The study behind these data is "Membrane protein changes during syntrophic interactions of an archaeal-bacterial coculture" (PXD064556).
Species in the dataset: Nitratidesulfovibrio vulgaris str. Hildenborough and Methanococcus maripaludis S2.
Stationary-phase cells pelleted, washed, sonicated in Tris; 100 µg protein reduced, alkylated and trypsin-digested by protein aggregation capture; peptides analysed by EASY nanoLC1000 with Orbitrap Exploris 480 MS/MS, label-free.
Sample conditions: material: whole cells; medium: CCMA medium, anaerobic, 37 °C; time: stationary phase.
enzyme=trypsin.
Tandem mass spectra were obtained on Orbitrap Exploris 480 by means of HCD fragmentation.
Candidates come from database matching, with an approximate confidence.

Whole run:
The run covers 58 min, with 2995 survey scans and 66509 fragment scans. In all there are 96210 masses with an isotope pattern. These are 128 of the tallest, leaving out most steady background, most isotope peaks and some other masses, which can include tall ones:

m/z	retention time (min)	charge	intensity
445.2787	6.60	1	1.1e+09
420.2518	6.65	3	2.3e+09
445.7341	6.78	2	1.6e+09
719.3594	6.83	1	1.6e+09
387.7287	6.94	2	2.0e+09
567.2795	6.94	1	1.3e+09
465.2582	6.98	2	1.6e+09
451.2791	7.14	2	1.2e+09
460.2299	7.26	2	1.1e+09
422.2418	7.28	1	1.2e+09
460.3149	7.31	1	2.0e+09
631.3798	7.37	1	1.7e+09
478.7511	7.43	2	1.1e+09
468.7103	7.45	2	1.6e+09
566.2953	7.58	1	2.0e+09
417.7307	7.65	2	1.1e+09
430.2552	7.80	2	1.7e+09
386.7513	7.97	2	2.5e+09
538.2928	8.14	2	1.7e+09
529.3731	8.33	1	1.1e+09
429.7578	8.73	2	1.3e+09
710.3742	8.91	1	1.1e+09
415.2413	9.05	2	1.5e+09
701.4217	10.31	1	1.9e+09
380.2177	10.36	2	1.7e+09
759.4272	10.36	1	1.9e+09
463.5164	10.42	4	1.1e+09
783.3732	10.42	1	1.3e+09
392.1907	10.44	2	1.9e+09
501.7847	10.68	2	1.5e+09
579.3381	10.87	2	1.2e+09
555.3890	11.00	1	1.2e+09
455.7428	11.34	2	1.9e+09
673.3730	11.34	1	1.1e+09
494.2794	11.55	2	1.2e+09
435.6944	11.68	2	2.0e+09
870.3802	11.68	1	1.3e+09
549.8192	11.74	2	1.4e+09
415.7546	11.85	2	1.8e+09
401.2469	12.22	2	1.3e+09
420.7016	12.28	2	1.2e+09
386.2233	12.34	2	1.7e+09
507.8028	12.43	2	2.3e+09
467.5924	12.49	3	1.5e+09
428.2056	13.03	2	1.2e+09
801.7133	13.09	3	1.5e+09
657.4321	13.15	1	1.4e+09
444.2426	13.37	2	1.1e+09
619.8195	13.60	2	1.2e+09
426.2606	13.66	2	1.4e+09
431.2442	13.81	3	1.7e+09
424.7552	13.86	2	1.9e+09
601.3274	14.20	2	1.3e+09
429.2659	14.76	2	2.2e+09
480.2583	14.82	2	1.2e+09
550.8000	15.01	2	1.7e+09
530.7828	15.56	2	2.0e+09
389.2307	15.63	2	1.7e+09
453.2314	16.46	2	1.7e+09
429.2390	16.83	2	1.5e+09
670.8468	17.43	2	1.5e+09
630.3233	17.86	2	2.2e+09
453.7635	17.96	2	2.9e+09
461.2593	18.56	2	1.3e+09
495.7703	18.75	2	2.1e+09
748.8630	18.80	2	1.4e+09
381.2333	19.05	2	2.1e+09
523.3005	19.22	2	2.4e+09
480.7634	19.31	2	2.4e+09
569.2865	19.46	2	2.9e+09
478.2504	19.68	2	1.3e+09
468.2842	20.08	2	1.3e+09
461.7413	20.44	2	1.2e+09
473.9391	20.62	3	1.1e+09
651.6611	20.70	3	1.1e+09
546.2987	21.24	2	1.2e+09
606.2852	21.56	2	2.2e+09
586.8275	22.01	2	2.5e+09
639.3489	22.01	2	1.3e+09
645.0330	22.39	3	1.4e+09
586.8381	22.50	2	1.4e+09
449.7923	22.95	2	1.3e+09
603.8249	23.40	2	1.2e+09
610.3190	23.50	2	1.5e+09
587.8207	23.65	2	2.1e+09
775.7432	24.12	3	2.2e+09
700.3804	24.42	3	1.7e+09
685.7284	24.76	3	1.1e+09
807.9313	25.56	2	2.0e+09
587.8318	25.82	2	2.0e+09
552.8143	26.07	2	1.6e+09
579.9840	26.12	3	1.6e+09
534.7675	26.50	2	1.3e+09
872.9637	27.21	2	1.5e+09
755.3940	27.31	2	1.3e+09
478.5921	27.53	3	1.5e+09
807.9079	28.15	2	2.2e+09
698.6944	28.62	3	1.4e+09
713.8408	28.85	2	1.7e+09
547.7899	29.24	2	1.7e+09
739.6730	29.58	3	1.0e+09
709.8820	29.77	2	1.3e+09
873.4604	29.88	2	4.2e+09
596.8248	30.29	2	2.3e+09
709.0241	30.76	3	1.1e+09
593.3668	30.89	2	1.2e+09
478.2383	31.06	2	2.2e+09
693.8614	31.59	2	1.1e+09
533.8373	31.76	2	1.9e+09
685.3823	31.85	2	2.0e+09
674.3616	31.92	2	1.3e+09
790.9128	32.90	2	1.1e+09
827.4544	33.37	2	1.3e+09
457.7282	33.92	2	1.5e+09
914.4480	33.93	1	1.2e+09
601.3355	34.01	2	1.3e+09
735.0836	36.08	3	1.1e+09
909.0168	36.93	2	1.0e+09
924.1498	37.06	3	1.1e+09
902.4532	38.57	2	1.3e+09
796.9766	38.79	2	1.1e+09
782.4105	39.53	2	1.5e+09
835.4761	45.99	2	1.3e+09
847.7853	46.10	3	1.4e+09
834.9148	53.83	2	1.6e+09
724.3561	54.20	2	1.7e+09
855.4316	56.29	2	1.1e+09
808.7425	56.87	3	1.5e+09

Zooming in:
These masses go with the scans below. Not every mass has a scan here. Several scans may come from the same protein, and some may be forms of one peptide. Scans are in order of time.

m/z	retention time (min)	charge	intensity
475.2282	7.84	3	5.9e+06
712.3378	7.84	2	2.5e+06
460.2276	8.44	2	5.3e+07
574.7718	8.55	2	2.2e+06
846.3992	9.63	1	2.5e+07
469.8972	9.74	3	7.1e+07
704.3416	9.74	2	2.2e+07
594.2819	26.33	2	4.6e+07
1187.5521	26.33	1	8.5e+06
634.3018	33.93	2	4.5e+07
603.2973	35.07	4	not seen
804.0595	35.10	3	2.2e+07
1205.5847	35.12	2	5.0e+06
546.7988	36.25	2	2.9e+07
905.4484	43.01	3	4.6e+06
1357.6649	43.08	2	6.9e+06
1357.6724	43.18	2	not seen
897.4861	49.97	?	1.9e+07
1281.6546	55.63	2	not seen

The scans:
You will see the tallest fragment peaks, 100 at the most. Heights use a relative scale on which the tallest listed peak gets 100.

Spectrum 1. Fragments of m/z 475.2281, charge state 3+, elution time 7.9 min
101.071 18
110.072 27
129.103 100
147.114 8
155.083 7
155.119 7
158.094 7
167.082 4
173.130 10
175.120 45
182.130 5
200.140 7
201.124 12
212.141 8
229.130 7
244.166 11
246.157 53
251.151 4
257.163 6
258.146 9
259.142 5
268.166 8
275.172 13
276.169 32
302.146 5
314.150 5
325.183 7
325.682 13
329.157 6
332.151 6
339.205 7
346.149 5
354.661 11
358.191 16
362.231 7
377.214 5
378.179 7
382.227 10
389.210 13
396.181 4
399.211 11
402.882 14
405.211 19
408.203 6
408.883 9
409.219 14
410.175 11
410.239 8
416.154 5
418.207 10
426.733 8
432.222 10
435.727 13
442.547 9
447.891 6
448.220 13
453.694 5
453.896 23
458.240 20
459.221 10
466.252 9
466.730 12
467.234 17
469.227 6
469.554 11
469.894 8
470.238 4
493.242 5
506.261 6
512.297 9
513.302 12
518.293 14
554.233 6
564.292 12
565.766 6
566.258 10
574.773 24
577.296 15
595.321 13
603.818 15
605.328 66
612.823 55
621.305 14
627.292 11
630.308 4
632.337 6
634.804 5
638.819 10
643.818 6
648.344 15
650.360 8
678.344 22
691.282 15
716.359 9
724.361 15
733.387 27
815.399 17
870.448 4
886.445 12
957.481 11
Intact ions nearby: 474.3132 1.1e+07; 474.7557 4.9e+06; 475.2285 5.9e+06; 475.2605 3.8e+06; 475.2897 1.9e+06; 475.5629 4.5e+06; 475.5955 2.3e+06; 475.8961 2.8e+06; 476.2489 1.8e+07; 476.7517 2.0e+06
Annotated peaks: 175.120 (y1); 276.169 (y2); 405.211 (y3); 518.293 (y4); 605.328 (y5); 733.387 (y6); 870.448 (y7); 435.727 (y7++); 493.242 (y8++); 574.773 (y9++); 638.819 (y10++); 554.233 (b4); 346.149 (b5++); 410.175 (b6++); 453.694 (b7++); 158.094 (y1-NH3); 259.142 (y2-NH3); 716.359 (y6-NH3); 358.191 (y6-H2O++); 565.766 (y9-H2O++); 566.258 (y9-NH3++); 630.308 (y10-NH3++); 212.141 (b2-CH4SO); 627.292 (b5-CH4SO); 453.896 (parent-CH4SO+++); 469.227 (parent-H2O+++); 469.554 (parent-NH3+++); 101.071 (Q immonium); 110.072 (H immonium)
Sequence: M[Oxidation]KYDHQSIETR (firm, 99%)
Source protein: Leucine--tRNA ligase (leuS, Q72CT7, Nitratidesulfovibrio vulgaris)

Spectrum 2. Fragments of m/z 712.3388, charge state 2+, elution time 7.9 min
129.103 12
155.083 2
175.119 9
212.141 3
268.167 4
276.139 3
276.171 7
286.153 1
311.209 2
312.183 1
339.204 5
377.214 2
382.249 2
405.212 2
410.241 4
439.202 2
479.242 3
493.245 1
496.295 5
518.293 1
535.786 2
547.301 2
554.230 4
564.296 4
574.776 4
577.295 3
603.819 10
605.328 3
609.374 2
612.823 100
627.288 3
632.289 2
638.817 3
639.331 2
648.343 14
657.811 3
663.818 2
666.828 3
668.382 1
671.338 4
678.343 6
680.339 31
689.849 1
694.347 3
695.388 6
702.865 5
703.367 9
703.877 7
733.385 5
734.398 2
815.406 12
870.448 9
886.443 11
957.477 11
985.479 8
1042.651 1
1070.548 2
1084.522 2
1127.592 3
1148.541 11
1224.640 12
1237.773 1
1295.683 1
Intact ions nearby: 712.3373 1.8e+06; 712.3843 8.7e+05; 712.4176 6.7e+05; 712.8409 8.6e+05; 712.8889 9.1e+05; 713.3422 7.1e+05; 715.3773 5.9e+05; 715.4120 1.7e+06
Same neutral mass as scan 1, at another charge and at about the same time. Shared peaks include scan 1's y3, y4, y5, y6, y7, y8++, y9++ and y10++.
Annotated peaks: 175.119 (y1); 276.171 (y2); 405.212 (y3); 518.293 (y4); 605.328 (y5); 733.385 (y6); 870.448 (y7); 985.479 (y8); 493.245 (y8++); 1148.541 (y9); 574.776 (y9++); 638.817 (y10++); 276.139 (b2); 439.202 (b3); 554.230 (b4); 212.141 (b2-CH4SO); 627.288 (b5-CH4SO); 680.339 (parent-CH4SO++)
Sequence: M[Oxidation]KYDHQSIETR (firm, 99%)
Source protein: Leucine--tRNA ligase (leuS, Q72CT7, Nitratidesulfovibrio vulgaris)

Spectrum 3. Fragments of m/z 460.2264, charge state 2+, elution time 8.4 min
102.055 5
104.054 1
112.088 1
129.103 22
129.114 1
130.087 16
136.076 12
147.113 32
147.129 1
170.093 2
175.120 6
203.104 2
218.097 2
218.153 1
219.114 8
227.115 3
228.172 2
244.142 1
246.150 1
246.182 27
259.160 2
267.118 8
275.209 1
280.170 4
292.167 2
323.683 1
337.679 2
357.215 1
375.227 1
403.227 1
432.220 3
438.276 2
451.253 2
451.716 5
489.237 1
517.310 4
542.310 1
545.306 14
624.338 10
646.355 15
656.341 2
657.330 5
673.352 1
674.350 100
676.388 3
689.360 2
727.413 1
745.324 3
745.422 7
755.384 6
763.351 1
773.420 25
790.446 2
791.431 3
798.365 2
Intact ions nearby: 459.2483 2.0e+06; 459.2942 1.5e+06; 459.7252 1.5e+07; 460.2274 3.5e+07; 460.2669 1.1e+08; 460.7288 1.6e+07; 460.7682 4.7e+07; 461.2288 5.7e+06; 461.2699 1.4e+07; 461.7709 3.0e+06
Annotated peaks: 175.120 (y1); 403.227 (y3); 280.170 (y4++); 674.350 (y5); 337.679 (y5++); 745.324 (b6); 542.310 (y4-NH3); 656.341 (y5-H2O); 657.330 (y5-NH3); 218.097 (a2); 451.716 (parent-NH3++); 104.054 (M immonium)
Sequence: NMDRIDR (speculative, 35%)
Source protein: Leucine--tRNA ligase (leuS, Q72CT7, Nitratidesulfovibrio vulgaris), if the peptide is right

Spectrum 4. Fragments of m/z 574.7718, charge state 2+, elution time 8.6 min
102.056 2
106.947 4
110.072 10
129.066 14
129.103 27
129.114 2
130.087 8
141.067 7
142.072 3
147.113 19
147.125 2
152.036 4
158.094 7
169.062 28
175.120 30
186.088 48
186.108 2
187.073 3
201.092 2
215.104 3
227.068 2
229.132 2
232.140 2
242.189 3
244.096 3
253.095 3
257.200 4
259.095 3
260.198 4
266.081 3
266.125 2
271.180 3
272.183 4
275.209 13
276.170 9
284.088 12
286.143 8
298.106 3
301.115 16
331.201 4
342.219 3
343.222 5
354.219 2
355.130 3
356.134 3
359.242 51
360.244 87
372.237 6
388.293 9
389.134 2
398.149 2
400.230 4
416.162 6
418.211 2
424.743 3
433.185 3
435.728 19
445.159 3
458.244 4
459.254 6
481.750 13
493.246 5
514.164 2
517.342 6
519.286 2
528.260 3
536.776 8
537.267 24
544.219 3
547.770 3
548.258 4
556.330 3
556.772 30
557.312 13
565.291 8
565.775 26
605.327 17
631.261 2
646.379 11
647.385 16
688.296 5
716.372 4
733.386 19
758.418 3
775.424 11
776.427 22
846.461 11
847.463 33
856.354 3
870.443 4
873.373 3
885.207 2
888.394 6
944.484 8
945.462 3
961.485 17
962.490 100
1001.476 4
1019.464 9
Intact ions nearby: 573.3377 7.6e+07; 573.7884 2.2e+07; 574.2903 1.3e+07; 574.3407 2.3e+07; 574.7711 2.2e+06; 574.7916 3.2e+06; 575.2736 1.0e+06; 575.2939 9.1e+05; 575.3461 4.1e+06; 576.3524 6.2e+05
Relative to scan 1, this peptide measures about 275.13 Da lighter. The peaks in common include scan 1's y1, y2, y5, y6, y7, y7++ and y8++.
Annotated peaks: 175.120 (y1); 276.170 (y2); 605.327 (y5); 733.386 (y6); 870.443 (y7); 435.728 (y7++); 493.246 (y8++); 416.162 (b3); 544.219 (b4); 631.261 (b5); 873.373 (b7); 158.094 (y1-NH3); 716.372 (y6-NH3); 398.149 (b3-H2O); 856.354 (b7-NH3); 565.775 (parent-H2O++); 102.056 (E immonium); 110.072 (H immonium); 129.114 (R immonium)
Sequence: YDHQSIETR (good, 90%)
Source protein: Leucine--tRNA ligase (leuS, Q72CT7, Nitratidesulfovibrio vulgaris)

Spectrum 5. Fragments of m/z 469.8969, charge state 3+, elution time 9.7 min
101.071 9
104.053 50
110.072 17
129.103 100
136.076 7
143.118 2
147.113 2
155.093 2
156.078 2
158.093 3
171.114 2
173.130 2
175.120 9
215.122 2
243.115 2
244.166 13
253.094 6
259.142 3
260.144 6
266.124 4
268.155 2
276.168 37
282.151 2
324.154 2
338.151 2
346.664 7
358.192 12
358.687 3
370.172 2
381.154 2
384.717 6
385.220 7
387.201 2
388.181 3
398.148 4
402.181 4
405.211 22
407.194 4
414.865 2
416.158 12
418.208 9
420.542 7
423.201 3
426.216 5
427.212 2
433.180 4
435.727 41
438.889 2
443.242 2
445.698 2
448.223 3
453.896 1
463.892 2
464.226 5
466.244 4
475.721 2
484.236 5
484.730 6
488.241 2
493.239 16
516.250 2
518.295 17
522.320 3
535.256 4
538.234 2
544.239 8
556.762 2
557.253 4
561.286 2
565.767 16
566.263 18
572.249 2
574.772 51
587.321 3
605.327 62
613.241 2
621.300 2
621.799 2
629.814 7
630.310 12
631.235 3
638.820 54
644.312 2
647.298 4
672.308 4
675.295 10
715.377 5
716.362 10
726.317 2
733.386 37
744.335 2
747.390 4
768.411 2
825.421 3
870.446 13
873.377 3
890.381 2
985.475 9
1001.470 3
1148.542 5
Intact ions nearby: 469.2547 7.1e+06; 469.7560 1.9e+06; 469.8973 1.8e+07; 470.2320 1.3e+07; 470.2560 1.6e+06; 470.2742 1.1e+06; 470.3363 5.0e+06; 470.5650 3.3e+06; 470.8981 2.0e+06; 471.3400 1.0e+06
Against scan 1, the neutral mass is about 15.99 Da lighter. The peaks in common include scan 1's y4, y5, y6, y7, y7++, y8++, y9++ and y10++. Shifted by that mass, divided by the ion's charge: that scan's b4 to 538.234, b5++ to 338.151, b6++ to 402.181, b7++ to 445.698.
Annotated peaks: 175.120 (y1); 276.168 (y2); 405.211 (y3); 518.295 (y4); 605.327 (y5); 733.386 (y6); 870.446 (y7); 435.727 (y7++); 985.475 (y8); 493.239 (y8++); 1148.542 (y9); 574.772 (y9++); 638.820 (y10++); 426.216 (y10+++); 260.144 (b2); 538.234 (b4); 675.295 (b5); 338.151 (b5++); 402.181 (b6++); 890.381 (b7); 445.698 (b7++); 158.093 (y1-NH3); 259.142 (y2-NH3); 387.201 (y3-H2O); 388.181 (y3-NH3); 587.321 (y5-H2O); 715.377 (y6-H2O); 716.362 (y6-NH3); 358.192 (y6-H2O++); 358.687 (y6-NH3++); 427.212 (y7-NH3++); 484.236 (y8-H2O++); 484.730 (y8-NH3++); 565.767 (y9-H2O++); 566.263 (y9-NH3++); 629.814 (y10-H2O++); 630.310 (y10-NH3++); 243.115 (b2-NH3); 647.298 (a5); 463.892 (parent-H2O+++); 253.094 (int(DH)); 266.124 (int(HQ)); 381.154 (int(DHQ)); 407.194 (int(KYD)); 416.158 (int(YDH)); 466.244 (int(HQSI)); 101.071 (Q immonium); 104.053 (M immonium); 110.072 (H immonium); 136.076 (Y immonium)
Sequence: MKYDHQSIETR (firm, 99%)
Source protein: Leucine--tRNA ligase (leuS, Q72CT7, Nitratidesulfovibrio vulgaris)

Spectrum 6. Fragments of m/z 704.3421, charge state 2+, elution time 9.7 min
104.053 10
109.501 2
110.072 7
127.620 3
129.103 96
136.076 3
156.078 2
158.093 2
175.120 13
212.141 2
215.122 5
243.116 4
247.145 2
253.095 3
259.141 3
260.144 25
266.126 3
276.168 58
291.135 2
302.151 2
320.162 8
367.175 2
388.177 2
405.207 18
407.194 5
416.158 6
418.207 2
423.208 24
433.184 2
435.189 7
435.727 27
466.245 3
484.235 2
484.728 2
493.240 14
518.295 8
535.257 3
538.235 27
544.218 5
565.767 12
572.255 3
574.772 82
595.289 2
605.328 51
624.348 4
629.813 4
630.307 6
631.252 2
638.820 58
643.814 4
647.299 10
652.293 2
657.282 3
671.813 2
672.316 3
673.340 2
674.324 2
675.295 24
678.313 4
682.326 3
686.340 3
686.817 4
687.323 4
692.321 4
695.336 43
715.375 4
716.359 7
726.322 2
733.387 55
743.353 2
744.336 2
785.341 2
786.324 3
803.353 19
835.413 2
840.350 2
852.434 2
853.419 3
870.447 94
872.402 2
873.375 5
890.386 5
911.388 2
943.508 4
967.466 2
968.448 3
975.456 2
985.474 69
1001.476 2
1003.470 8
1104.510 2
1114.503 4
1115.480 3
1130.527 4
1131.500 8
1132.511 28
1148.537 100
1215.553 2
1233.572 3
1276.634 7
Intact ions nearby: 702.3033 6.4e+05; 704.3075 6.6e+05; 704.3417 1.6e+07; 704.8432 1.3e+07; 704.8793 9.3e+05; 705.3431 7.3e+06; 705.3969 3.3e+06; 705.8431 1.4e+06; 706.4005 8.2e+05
Same neutral mass as scan 5, in a different charge state and at about the same time. The peaks in common include that scan's y6, y7, y7++, y8, y8++, y9, y9++ and y10++.
Annotated peaks: 175.120 (y1); 276.168 (y2); 405.207 (y3); 518.295 (y4); 605.328 (y5); 733.387 (y6); 870.447 (y7); 435.727 (y7++); 985.474 (y8); 493.240 (y8++); 1148.537 (y9); 574.772 (y9++); 1276.634 (y10); 638.820 (y10++); 260.144 (b2); 423.208 (b3); 538.235 (b4); 675.295 (b5); 803.353 (b6); 890.386 (b7); 1003.470 (b8); 1132.511 (b9); 1233.572 (b10); 158.093 (y1-NH3); 259.141 (y2-NH3); 715.375 (y6-H2O); 716.359 (y6-NH3); 852.434 (y7-H2O); 853.419 (y7-NH3); 967.466 (y8-H2O); 968.448 (y8-NH3); 484.235 (y8-H2O++); 484.728 (y8-NH3++); 1130.527 (y9-H2O); 565.767 (y9-H2O++); 629.813 (y10-H2O++); 630.307 (y10-NH3++); 243.116 (b2-NH3); 657.282 (b5-H2O); 785.341 (b6-H2O); 786.324 (b6-NH3); 1114.503 (b9-H2O); 1115.480 (b9-NH3); 1215.553 (b10-H2O); 647.299 (a5); 695.336 (parent-H2O++); 253.095 (int(DH)); 266.126 (int(HQ)); 407.194 (int(KYD)); 416.158 (int(YDH)); 466.245 (int(HQSI)); 544.218 (int(YDHQ)); 104.053 (M immonium); 110.072 (H immonium); 136.076 (Y immonium)
Sequence: MKYDHQSIETR (firm, 99%)
Source protein: Leucine--tRNA ligase (leuS, Q72CT7, Nitratidesulfovibrio vulgaris)

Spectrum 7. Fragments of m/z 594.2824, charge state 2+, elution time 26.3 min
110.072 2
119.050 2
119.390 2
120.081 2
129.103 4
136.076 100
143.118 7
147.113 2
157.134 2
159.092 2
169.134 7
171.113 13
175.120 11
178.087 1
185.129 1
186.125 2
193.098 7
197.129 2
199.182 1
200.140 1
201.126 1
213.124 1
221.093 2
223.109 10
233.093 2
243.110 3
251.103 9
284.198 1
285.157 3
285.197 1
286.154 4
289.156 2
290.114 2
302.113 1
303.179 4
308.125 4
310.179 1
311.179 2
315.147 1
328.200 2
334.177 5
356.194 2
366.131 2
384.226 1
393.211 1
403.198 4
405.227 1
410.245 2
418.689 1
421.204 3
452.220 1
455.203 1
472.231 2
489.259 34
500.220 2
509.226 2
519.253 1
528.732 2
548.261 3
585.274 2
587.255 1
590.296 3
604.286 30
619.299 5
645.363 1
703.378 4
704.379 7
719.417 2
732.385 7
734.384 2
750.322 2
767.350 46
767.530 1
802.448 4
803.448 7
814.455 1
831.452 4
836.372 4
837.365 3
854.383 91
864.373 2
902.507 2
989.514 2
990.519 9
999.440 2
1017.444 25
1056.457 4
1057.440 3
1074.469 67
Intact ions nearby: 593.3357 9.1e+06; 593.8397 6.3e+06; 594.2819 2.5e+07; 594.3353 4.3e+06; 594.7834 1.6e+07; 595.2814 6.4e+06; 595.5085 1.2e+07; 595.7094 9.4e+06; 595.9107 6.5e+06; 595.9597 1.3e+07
Annotated peaks: 175.120 (y1); 303.179 (y2); 489.259 (y3); 604.286 (y4); 767.350 (y5); 854.383 (y6); 1017.444 (y7); 509.226 (y7++); 1074.469 (y8); 171.113 (b2); 334.177 (b3); 286.154 (y2-NH3); 472.231 (y3-NH3); 587.255 (y4-NH3); 750.322 (y5-NH3); 836.372 (y6-H2O); 418.689 (y6-H2O++); 999.440 (y7-H2O); 500.220 (y7-H2O++); 1056.457 (y8-H2O); 1057.440 (y8-NH3); 528.732 (y8-H2O++); 403.198 (b4-H2O); 143.118 (a2); 585.274 (parent-H2O++); 193.098 (int(GY-CO)); 221.093 (int(GY)); 223.109 (int(YS-CO)); 233.093 (int(YS-H2O)); 251.103 (int(YS)); 290.114 (int(GYS-H2O)); 302.113 (int(DW)); 308.125 (int(GYS)); 315.147 (int(WQ)); 366.131 (int(SYD)); 136.076 (Y immonium); 159.092 (W immonium)
Sequence: LGYSYDWQR (firm, 99%)
Source protein: Leucine--tRNA ligase (leuS, Q72CT7, Nitratidesulfovibrio vulgaris)

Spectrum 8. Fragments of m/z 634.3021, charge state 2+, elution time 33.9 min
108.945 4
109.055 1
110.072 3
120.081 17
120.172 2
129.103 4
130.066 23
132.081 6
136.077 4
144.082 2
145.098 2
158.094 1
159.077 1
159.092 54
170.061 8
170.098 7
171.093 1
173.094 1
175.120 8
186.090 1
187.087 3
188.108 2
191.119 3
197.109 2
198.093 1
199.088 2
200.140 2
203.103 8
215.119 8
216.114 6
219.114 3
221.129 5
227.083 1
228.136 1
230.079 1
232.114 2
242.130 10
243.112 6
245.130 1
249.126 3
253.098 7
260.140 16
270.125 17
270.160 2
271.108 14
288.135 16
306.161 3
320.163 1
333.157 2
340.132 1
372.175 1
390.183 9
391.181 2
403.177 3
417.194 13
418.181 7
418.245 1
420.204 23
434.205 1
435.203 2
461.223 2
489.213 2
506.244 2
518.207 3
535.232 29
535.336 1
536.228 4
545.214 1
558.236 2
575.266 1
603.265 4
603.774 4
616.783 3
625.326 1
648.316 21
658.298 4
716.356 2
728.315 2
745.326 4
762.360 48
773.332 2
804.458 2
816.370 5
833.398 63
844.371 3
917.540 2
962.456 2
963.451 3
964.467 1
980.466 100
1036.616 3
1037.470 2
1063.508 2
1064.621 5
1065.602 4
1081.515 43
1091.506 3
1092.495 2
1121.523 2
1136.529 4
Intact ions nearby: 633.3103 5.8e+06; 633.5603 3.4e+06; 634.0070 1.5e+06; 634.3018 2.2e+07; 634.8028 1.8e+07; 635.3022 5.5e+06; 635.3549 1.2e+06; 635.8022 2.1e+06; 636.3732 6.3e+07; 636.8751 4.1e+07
Annotated peaks: 175.120 (y1); 306.161 (y2); 420.204 (y3); 535.232 (y4); 648.316 (y5); 762.360 (y6); 833.398 (y7); 980.466 (y8); 1081.515 (y9); 288.135 (b2); 435.203 (b3); 506.244 (b4); 158.094 (y1-NH3); 403.177 (y3-NH3); 518.207 (y4-NH3); 816.370 (y7-NH3); 1063.508 (y9-H2O); 270.125 (b2-H2O); 603.265 (b5-NH3); 260.140 (a2); 186.090 (int(AN)); 191.119 (int(FA-CO)); 200.140 (int(NI-CO)); 219.114 (int(FA)); 221.129 (int(TF-CO)); 228.136 (int(NI)); 230.079 (int(DN)); 249.126 (int(TF)); 320.163 (int(TFA)); 333.157 (int(FAN)); 434.205 (int(TFAN)); 120.081 (F immonium); 159.092 (W immonium)
Sequence: WTFANIDNMR (firm, 99%)
Source protein: Leucine--tRNA ligase (leuS, Q72CT7, Nitratidesulfovibrio vulgaris)

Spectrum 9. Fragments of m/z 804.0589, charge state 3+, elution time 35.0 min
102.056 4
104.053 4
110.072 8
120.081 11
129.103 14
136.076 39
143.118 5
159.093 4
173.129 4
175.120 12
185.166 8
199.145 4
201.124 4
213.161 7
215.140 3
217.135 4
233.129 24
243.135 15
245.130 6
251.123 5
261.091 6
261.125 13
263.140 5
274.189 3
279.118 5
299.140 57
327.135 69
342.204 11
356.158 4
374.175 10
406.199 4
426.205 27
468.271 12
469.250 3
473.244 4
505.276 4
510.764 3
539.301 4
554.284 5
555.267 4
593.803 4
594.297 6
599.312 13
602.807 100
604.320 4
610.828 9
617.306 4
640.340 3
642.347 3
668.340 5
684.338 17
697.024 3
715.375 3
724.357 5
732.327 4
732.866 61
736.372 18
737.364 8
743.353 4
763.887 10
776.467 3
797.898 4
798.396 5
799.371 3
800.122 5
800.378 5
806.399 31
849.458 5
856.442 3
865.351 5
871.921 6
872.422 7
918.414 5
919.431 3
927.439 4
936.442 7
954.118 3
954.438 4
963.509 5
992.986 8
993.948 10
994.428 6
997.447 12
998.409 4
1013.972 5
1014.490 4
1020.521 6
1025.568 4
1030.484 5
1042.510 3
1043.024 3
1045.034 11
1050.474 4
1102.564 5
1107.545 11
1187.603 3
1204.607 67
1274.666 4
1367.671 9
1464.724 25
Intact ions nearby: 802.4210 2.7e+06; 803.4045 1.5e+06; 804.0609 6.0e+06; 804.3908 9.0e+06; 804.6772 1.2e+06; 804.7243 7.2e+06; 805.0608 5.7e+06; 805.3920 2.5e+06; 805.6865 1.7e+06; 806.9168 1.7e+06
Annotated peaks: 175.120 (y1); 274.189 (y2); 468.271 (y4); 599.312 (y5); 736.372 (y6); 849.458 (y7); 1020.521 (y9); 510.764 (y9++); 1107.545 (y10); 554.284 (y10++); 1204.607 (y11); 602.807 (y11++); 1367.671 (y12); 684.338 (y12++); 1464.724 (y13); 732.866 (y13++); 806.399 (y14++); 871.921 (y15++); 936.442 (y16++); 992.986 (y17++); 1042.510 (y18++); 327.135 (b2); 426.205 (b3); 799.371 (b6); 593.803 (y11-H2O++); 594.297 (y11-NH3++); 724.357 (y13-NH3++); 927.439 (y16-H2O++); 299.140 (a2); 185.166 (int(VL-CO)); 213.161 (int(VL)); 215.140 (int(LE-CO)); 217.135 (int(FP-CO)); 233.129 (int(PY-CO)); 243.135 (int(LE)); 245.130 (int(FP)); 251.123 (int(MF-CO)); 261.091 (int(EM)); 261.125 (int(PY)); 263.140 (int(YV)); 279.118 (int(MF)); 342.204 (int(VLE)); 356.158 (int(PSGN)); 374.175 (int(LEM)); 473.244 (int(VLEM)); 102.056 (E immonium); 104.053 (M immonium); 110.072 (H immonium); 120.081 (F immonium); 136.076 (Y immonium); 872.422 (y15++ M+1)
Sequence: YYVLEMFPYPSGNIHMGHVR (firm, 99%)
Source protein: Leucine--tRNA ligase (leuS, Q72CT7, Nitratidesulfovibrio vulgaris)

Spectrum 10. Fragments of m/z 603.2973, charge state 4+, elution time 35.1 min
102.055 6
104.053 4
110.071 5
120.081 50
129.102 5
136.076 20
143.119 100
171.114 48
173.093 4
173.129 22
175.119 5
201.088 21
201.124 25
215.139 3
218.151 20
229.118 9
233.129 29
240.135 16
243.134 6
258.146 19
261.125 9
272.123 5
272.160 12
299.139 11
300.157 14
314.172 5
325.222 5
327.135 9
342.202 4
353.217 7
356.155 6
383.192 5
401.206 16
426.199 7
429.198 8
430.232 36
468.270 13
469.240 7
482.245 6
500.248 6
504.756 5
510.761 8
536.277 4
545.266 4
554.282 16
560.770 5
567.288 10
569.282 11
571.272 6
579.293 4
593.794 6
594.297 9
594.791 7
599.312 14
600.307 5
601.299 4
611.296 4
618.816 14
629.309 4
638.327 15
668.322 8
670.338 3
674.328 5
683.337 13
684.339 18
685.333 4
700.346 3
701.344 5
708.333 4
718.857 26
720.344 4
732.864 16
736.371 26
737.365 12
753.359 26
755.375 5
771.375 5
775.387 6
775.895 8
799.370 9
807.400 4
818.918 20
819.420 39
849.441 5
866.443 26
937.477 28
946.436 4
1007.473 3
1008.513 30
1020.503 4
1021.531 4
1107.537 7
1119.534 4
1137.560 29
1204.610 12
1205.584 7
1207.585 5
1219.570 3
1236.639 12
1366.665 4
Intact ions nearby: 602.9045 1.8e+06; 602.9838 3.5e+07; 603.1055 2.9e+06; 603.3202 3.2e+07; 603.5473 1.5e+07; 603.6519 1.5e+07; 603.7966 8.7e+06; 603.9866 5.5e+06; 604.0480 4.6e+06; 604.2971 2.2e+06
The same neutral mass as scan 9, in a different charge state and at about the same time. The peaks in common include that scan's y7, y9, y9++, y10, y10++, y11, y12++ and y13++.
Annotated peaks: 175.119 (y1); 468.270 (y4); 599.312 (y5); 300.157 (y5++); 736.371 (y6); 849.441 (y7); 482.245 (y8++); 1020.503 (y9); 510.761 (y9++); 1107.537 (y10); 554.282 (y10++); 1204.610 (y11); 684.339 (y12++); 732.864 (y13++); 327.135 (b2); 426.199 (b3); 668.322 (b5); 799.370 (b6); 946.436 (b7); 545.266 (y10-H2O++); 593.794 (y11-H2O++); 594.297 (y11-NH3++); 299.139 (a2); 771.375 (a6); 1205.584 (parent++); 342.202 (int(VLE)); 356.155 (int(PSGN)); 469.240 (int(PSGNI)); 102.055 (E immonium); 104.053 (M immonium); 110.071 (H immonium); 120.081 (F immonium); 136.076 (Y immonium)
Sequence: YYVLEMFPYPSGNIHMGHVR (firm, 99%)
Source protein: Leucine--tRNA ligase (leuS, Q72CT7, Nitratidesulfovibrio vulgaris)
Probable second peptide in the scan: AVSLAEVEAALDAHPDAK/3 at m/z 602.99, with 171.114 (b2); 218.151 (y2); 258.146 (b3); 430.232 (y4); 567.288 (y5); 638.327 (y6); 866.443 (y8); 937.477 (y9); 1008.513 (y10); 1137.560 (y11)

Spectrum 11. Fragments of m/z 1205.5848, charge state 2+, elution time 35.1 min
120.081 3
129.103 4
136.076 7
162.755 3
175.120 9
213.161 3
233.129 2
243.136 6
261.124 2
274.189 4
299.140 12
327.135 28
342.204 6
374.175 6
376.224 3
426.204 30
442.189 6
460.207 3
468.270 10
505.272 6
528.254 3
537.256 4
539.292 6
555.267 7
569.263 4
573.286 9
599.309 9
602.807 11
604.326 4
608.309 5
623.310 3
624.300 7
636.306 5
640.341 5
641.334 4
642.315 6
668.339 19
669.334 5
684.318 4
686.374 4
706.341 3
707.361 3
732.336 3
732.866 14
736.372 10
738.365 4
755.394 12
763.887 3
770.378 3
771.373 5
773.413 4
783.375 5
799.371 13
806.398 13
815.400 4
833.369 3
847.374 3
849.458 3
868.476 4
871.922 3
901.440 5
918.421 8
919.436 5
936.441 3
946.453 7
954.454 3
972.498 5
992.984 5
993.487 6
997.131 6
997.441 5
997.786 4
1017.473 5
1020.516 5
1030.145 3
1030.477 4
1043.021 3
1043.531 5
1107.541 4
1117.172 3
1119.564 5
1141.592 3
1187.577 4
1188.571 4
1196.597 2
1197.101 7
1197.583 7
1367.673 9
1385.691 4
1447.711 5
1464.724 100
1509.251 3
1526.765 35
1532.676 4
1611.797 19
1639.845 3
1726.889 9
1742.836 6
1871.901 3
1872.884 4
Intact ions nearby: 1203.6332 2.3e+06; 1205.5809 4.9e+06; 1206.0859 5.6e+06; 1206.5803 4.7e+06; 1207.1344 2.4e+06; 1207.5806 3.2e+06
The same neutral mass as scan 9, in a different charge state and at about the same time. The peaks in common include scan 9's y11++, y12, y13, y13++, y14++, y15++, y16++ and y17++.
Annotated peaks: 175.120 (y1); 274.189 (y2); 468.270 (y4); 599.309 (y5); 736.372 (y6); 849.458 (y7); 1020.516 (y9); 602.807 (y11++); 1367.673 (y12); 1464.724 (y13); 732.866 (y13++); 1611.797 (y14); 806.398 (y14++); 1742.836 (y15); 871.922 (y15++); 936.441 (y16++); 992.984 (y17++); 327.135 (b2); 426.204 (b3); 539.292 (b4); 668.339 (b5); 799.371 (b6); 1187.577 (y11-NH3); 1447.711 (y13-NH3); 299.140 (a2); 640.341 (a5); 213.161 (int(VL)); 233.129 (int(PY-CO)); 243.136 (int(LE)); 261.124 (int(PY)); 342.204 (int(VLE)); 374.175 (int(LEM)); 376.224 (int(YVL)); 505.272 (int(YVLE)); 120.081 (F immonium); 136.076 (Y immonium); 993.487 (y17++ M+1); 1188.571 (y11-NH3 M+1)
Sequence: YYVLEMFPYPSGNIHMGHVR (firm, 99%)
Source protein: Leucine--tRNA ligase (leuS, Q72CT7, Nitratidesulfovibrio vulgaris)

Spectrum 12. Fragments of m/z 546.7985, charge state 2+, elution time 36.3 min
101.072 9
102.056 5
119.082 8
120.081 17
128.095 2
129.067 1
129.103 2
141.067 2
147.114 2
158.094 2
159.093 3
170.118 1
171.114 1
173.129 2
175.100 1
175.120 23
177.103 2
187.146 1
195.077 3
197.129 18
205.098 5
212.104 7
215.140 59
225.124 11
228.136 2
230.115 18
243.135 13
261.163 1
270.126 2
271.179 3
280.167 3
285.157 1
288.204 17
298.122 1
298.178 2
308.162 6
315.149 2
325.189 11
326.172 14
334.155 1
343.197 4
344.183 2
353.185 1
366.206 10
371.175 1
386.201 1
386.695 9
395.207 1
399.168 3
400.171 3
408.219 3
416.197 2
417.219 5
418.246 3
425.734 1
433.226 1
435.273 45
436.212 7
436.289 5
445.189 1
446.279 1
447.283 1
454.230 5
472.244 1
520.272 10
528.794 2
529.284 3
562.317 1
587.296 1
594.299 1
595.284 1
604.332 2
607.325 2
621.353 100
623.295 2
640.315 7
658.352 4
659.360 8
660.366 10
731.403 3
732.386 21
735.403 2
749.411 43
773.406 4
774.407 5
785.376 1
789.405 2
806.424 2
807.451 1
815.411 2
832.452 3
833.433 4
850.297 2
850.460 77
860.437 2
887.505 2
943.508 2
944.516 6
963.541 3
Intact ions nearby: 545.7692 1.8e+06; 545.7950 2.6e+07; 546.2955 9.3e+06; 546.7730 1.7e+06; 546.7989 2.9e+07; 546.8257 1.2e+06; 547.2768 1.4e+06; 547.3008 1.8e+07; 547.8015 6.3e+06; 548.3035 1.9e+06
Annotated peaks: 175.120 (y1); 288.204 (y2); 435.273 (y3); 621.353 (y4); 749.411 (y5); 850.460 (y6); 425.734 (y6++); 963.541 (y7); 243.135 (b2); 344.183 (b3); 472.244 (b4); 158.094 (y1-NH3); 271.179 (y2-NH3); 418.246 (y3-NH3); 604.332 (y4-NH3); 732.386 (y5-NH3); 832.452 (y6-H2O); 833.433 (y6-NH3); 417.219 (y6-NH3++); 225.124 (b2-H2O); 326.172 (b3-H2O); 454.230 (b4-H2O); 640.315 (b5-H2O); 102.056 (a1); 215.140 (a2); 212.104 (int(TQ-H2O)); 230.115 (int(TQ)); 261.163 (int(FL)); 315.149 (int(QW)); 325.189 (int(LTQ-H2O)); 334.155 (int(WF)); 343.197 (int(LTQ)); 416.197 (int(TQW)); 101.072 (Q immonium); 120.081 (F immonium); 159.093 (W immonium)
Sequence: ELTQWFLR (firm, 99%)
Source protein: Leucine--tRNA ligase (leuS, Q72CT7, Nitratidesulfovibrio vulgaris)

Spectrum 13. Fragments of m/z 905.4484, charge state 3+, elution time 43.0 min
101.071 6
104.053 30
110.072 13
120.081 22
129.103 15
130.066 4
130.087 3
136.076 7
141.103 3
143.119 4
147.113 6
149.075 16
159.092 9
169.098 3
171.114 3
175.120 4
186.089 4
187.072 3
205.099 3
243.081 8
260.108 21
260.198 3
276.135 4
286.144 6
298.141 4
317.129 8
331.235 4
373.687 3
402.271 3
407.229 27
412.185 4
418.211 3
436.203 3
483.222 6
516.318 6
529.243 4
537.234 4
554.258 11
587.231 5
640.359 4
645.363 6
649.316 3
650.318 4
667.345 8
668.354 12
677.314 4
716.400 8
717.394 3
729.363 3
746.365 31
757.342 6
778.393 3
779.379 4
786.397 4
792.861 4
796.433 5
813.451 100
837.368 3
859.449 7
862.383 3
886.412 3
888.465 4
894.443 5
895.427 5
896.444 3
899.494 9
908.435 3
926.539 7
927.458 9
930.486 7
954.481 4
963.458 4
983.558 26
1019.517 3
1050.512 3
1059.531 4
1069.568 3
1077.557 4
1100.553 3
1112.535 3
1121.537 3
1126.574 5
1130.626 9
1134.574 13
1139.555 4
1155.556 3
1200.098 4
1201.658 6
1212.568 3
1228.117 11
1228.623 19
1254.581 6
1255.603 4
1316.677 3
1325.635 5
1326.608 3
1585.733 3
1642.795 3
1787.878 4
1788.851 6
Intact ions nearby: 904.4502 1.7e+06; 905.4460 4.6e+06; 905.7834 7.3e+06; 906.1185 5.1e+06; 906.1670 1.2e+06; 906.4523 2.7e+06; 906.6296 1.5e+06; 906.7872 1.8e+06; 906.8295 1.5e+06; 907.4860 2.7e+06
Annotated peaks: 147.113 (y1); 260.198 (y2); 331.235 (y3); 402.271 (y4); 516.318 (y5); 645.363 (y6); 716.400 (y7); 813.451 (y8); 407.229 (y8++); 926.539 (y9); 983.558 (y10); 1130.626 (y11); 1201.658 (y12); 1316.677 (y13); 1787.878 (y17); 894.443 (y17++); 1019.517 (y19++); 1228.117 (y23++); 260.108 (b2); 317.129 (b3); 677.314 (b6); 927.458 (b8); 1155.556 (b10); 1212.568 (b11); 757.342 (b13++); 792.861 (b14++); 129.103 (y1-H2O); 130.087 (y1-NH3); 796.433 (y8-NH3); 243.081 (b2-NH3); 649.316 (a6); 141.103 (int(PA-CO)); 143.119 (int(GL-CO)); 169.098 (int(PA)); 171.114 (int(GL)); 186.089 (int(QG)); 187.072 (int(DA)); 205.099 (int(GF)); 276.135 (int(AFG)); 298.141 (int(PAE)); 412.185 (int(PAEN)); 418.211 (int(GFNV)); 483.222 (int(PAENA)); 554.258 (int(PAENAA)); 587.231 (int(PMGWD)); 101.071 (Q immonium); 104.053 (M immonium); 110.072 (H immonium); 120.081 (F immonium); 159.092 (W immonium); 1228.623 (y23++ M+1)
Sequence: MQGFNVLHPMGWDAFGLPAENAAIK (firm, 99%)
Source protein: Leucine--tRNA ligase (leuS, Q72CT7, Nitratidesulfovibrio vulgaris)

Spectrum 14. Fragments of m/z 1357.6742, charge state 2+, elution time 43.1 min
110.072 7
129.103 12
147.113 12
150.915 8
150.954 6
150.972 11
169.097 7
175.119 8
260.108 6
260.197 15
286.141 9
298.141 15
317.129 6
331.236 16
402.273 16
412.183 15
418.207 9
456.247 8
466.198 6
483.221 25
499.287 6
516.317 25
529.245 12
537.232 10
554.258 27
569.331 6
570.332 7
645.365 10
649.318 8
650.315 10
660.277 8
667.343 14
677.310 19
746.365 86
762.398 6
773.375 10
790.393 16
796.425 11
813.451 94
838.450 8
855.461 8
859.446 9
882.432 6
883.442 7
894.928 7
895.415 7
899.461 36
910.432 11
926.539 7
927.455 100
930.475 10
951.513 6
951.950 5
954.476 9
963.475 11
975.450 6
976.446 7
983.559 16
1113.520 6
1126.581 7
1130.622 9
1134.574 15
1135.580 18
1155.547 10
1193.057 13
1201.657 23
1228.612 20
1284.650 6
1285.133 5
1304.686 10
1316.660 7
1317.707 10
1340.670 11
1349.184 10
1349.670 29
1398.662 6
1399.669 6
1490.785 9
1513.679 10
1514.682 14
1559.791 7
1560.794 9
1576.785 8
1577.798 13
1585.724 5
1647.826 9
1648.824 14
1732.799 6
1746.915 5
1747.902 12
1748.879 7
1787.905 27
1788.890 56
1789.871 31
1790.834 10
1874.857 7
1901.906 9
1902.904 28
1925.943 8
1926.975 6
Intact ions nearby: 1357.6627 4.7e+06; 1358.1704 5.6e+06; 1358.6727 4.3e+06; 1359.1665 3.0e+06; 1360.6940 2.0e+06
Same neutral mass as scan 13, at another charge and at about the same time. The peaks in common include scan 13's y5, y6, y8, y9, y10, y11, y12 and y17.
Annotated peaks: 147.113 (y1); 260.197 (y2); 331.236 (y3); 402.273 (y4); 516.317 (y5); 645.365 (y6); 813.451 (y8); 926.539 (y9); 983.559 (y10); 1130.622 (y11); 1201.657 (y12); 1559.791 (y15); 1787.905 (y17); 260.108 (b2); 317.129 (b3); 677.310 (b6); 790.393 (b7); 927.455 (b8); 1155.547 (b10); 1398.662 (b12); 1513.679 (b13); 1901.906 (b17); 129.103 (y1-H2O); 499.287 (y5-NH3); 796.425 (y8-NH3); 954.476 (y18-NH3++); 660.277 (b6-NH3); 773.375 (b7-NH3); 910.432 (b8-NH3); 649.318 (a6); 762.398 (a7); 899.461 (a8); 298.141 (int(PAE)); 412.183 (int(PAEN)); 418.207 (int(GFNV)); 483.221 (int(PAENA)); 554.258 (int(PAENAA)); 110.072 (H immonium); 1399.669 (b12 M+1); 1514.682 (b13 M+1); 1560.794 (y15 M+1)
Sequence: MQGFNVLHPMGWDAFGLPAENAAIK (firm, 99%)
Source protein: Leucine--tRNA ligase (leuS, Q72CT7, Nitratidesulfovibrio vulgaris)
Probable second peptide in the scan: GEVIGINTAIVASGQGIGFAIPSNMAAR/2 at m/z 1357.73, with 175.119 (y1); 286.141 (b3); 456.247 (b5); 569.331 (b6); 746.365 (y7); 855.461 (b9); 859.446 (y8); 1134.574 (y11); 1304.686 (y13); 1647.826 (y17); 1746.915 (y18)

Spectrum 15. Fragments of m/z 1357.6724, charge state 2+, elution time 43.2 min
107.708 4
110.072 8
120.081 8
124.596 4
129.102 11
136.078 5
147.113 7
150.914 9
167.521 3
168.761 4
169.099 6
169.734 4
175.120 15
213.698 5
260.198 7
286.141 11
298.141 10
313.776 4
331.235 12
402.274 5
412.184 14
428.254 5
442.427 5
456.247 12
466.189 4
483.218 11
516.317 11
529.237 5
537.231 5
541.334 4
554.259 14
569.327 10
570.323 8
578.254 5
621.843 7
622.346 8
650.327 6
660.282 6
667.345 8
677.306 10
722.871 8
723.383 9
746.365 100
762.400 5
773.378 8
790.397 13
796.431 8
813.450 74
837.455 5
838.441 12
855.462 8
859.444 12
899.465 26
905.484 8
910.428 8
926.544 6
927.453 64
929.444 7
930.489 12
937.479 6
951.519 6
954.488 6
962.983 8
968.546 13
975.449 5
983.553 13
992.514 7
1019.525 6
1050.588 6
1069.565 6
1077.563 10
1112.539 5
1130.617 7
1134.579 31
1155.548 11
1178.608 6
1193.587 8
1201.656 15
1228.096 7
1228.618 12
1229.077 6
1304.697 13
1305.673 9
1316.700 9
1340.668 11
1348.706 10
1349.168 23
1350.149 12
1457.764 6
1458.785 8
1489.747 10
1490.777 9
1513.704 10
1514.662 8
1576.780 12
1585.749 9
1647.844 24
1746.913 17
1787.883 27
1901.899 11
The same precursor as scan 14 and at about the same time. Shared peaks include that scan's y4, y5, y8, y9, y10, y11, y12 and y17.
Annotated peaks: 147.113 (y1); 260.198 (y2); 331.235 (y3); 402.274 (y4); 516.317 (y5); 813.450 (y8); 926.544 (y9); 983.553 (y10); 1130.617 (y11); 1201.656 (y12); 1316.700 (y13); 1787.883 (y17); 962.983 (y18++); 1019.525 (y19++); 1228.096 (y23++); 677.306 (b6); 790.397 (b7); 927.453 (b8); 1155.548 (b10); 1901.899 (b17); 129.102 (y1-H2O); 796.431 (y8-NH3); 650.327 (y13-NH3++); 660.282 (b6-NH3); 773.378 (b7-NH3); 910.428 (b8-NH3); 762.400 (a7); 899.465 (a8); 1349.168 (parent-NH3++); 298.141 (int(PAE)); 412.184 (int(PAEN)); 483.218 (int(PAENA)); 554.259 (int(PAENAA)); 110.072 (H immonium); 120.081 (F immonium)
Sequence: MQGFNVLHPMGWDAFGLPAENAAIK (firm, 99%)
Source protein: Leucine--tRNA ligase (leuS, Q72CT7, Nitratidesulfovibrio vulgaris)
Probable second peptide in the scan: GEVIGINTAIVASGQGIGFAIPSNMAAR/2 at m/z 1357.73, with 175.120 (y1); 286.141 (b3); 456.247 (b5); 746.365 (y7); 855.462 (b9); 859.444 (y8); 930.489 (y9); 968.546 (b10); 1134.579 (y11); 1647.844 (y17); 1746.913 (y18)

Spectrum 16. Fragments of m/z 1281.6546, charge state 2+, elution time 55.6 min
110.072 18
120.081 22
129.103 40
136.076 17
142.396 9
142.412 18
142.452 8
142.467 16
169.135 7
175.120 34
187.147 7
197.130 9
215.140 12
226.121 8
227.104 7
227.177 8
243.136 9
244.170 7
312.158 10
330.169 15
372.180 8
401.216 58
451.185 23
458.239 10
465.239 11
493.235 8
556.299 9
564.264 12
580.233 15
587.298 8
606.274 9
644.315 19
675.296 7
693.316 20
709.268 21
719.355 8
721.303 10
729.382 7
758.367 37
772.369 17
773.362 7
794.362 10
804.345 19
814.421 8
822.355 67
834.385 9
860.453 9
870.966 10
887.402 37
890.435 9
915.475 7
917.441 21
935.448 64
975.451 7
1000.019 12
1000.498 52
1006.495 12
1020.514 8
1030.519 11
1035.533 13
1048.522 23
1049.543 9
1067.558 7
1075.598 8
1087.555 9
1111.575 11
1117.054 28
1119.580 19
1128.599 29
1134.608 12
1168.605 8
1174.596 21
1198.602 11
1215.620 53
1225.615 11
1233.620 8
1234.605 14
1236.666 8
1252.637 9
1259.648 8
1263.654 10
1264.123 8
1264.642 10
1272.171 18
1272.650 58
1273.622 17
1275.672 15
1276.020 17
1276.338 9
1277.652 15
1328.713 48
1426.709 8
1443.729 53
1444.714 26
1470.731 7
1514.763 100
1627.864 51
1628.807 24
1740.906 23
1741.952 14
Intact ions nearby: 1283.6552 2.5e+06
Annotated peaks: 175.120 (y1); 401.216 (y3); 587.298 (y4); 644.315 (y5); 758.367 (y6); 887.402 (y7); 1000.498 (y8); 1128.599 (y9); 1215.620 (y10); 1328.713 (y11); 1443.729 (y12); 1514.763 (y13); 1627.864 (y14); 814.421 (y14++); 1740.906 (y15); 870.966 (y15++); 1000.019 (y17++); 1035.533 (y18++); 1117.054 (y19++); 1174.596 (y20++); 215.140 (b2); 330.169 (b3); 493.235 (b4); 564.264 (b5); 693.316 (b6); 822.355 (b7); 935.448 (b8); 1048.522 (b9); 1119.580 (b10); 1234.605 (b11); 1111.575 (y9-NH3); 1198.602 (y10-NH3); 1426.709 (y12-NH3); 197.130 (b2-H2O); 312.158 (b3-H2O); 675.296 (b6-H2O); 804.345 (b7-H2O); 917.441 (b8-H2O); 1030.519 (b9-H2O); 187.147 (a2); 465.239 (a4); 794.362 (a7); 1272.650 (parent-H2O++); 227.104 (int(PE)); 227.177 (int(LL)); 243.136 (int(EL)); 372.180 (int(EEL)); 451.185 (int(TDYA)); 136.076 (Y immonium)
Sequence: ITDYAEELLADLSKLENGWPER (firm, 99%)
Source protein: Leucine--tRNA ligase (leuS, Q72CT7, Nitratidesulfovibrio vulgaris)

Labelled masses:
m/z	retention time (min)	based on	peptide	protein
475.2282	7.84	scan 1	M[Oxidation]KYDHQSIETR	leuS
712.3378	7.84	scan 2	M[Oxidation]KYDHQSIETR	leuS
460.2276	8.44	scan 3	NMDRIDR (only a guess)	leuS, if the peptide is right
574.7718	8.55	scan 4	YDHQSIETR	leuS
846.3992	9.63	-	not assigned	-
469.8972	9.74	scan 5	MKYDHQSIETR	leuS
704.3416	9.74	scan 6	MKYDHQSIETR	leuS
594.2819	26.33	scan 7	LGYSYDWQR	leuS
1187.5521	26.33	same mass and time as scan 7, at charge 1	LGYSYDWQR	leuS
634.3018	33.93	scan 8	WTFANIDNMR	leuS
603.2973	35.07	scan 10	YYVLEMFPYPSGNIHMGHVR	leuS
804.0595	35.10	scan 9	YYVLEMFPYPSGNIHMGHVR	leuS
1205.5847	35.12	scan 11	YYVLEMFPYPSGNIHMGHVR	leuS
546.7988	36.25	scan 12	ELTQWFLR	leuS
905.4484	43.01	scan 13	MQGFNVLHPMGWDAFGLPAENAAIK	leuS
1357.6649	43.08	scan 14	MQGFNVLHPMGWDAFGLPAENAAIK	leuS
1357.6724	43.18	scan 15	MQGFNVLHPMGWDAFGLPAENAAIK	leuS
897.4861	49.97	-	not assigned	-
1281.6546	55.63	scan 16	ITDYAEELLADLSKLENGWPER	leuS

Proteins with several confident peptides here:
- Scans 1, 2, 4, 5, 6, 7, 8, 9, 10, 11, 12, 13, 14, 15 and 16: 8 peptides of Leucine--tRNA ligase (leuS, Q72CT7, Nitratidesulfovibrio vulgaris). These scans cover residues 1-11, 33-52, 66-90, 98-107, 113-121 and 185-214 of its 829 residues. Scan 3 may belong here too.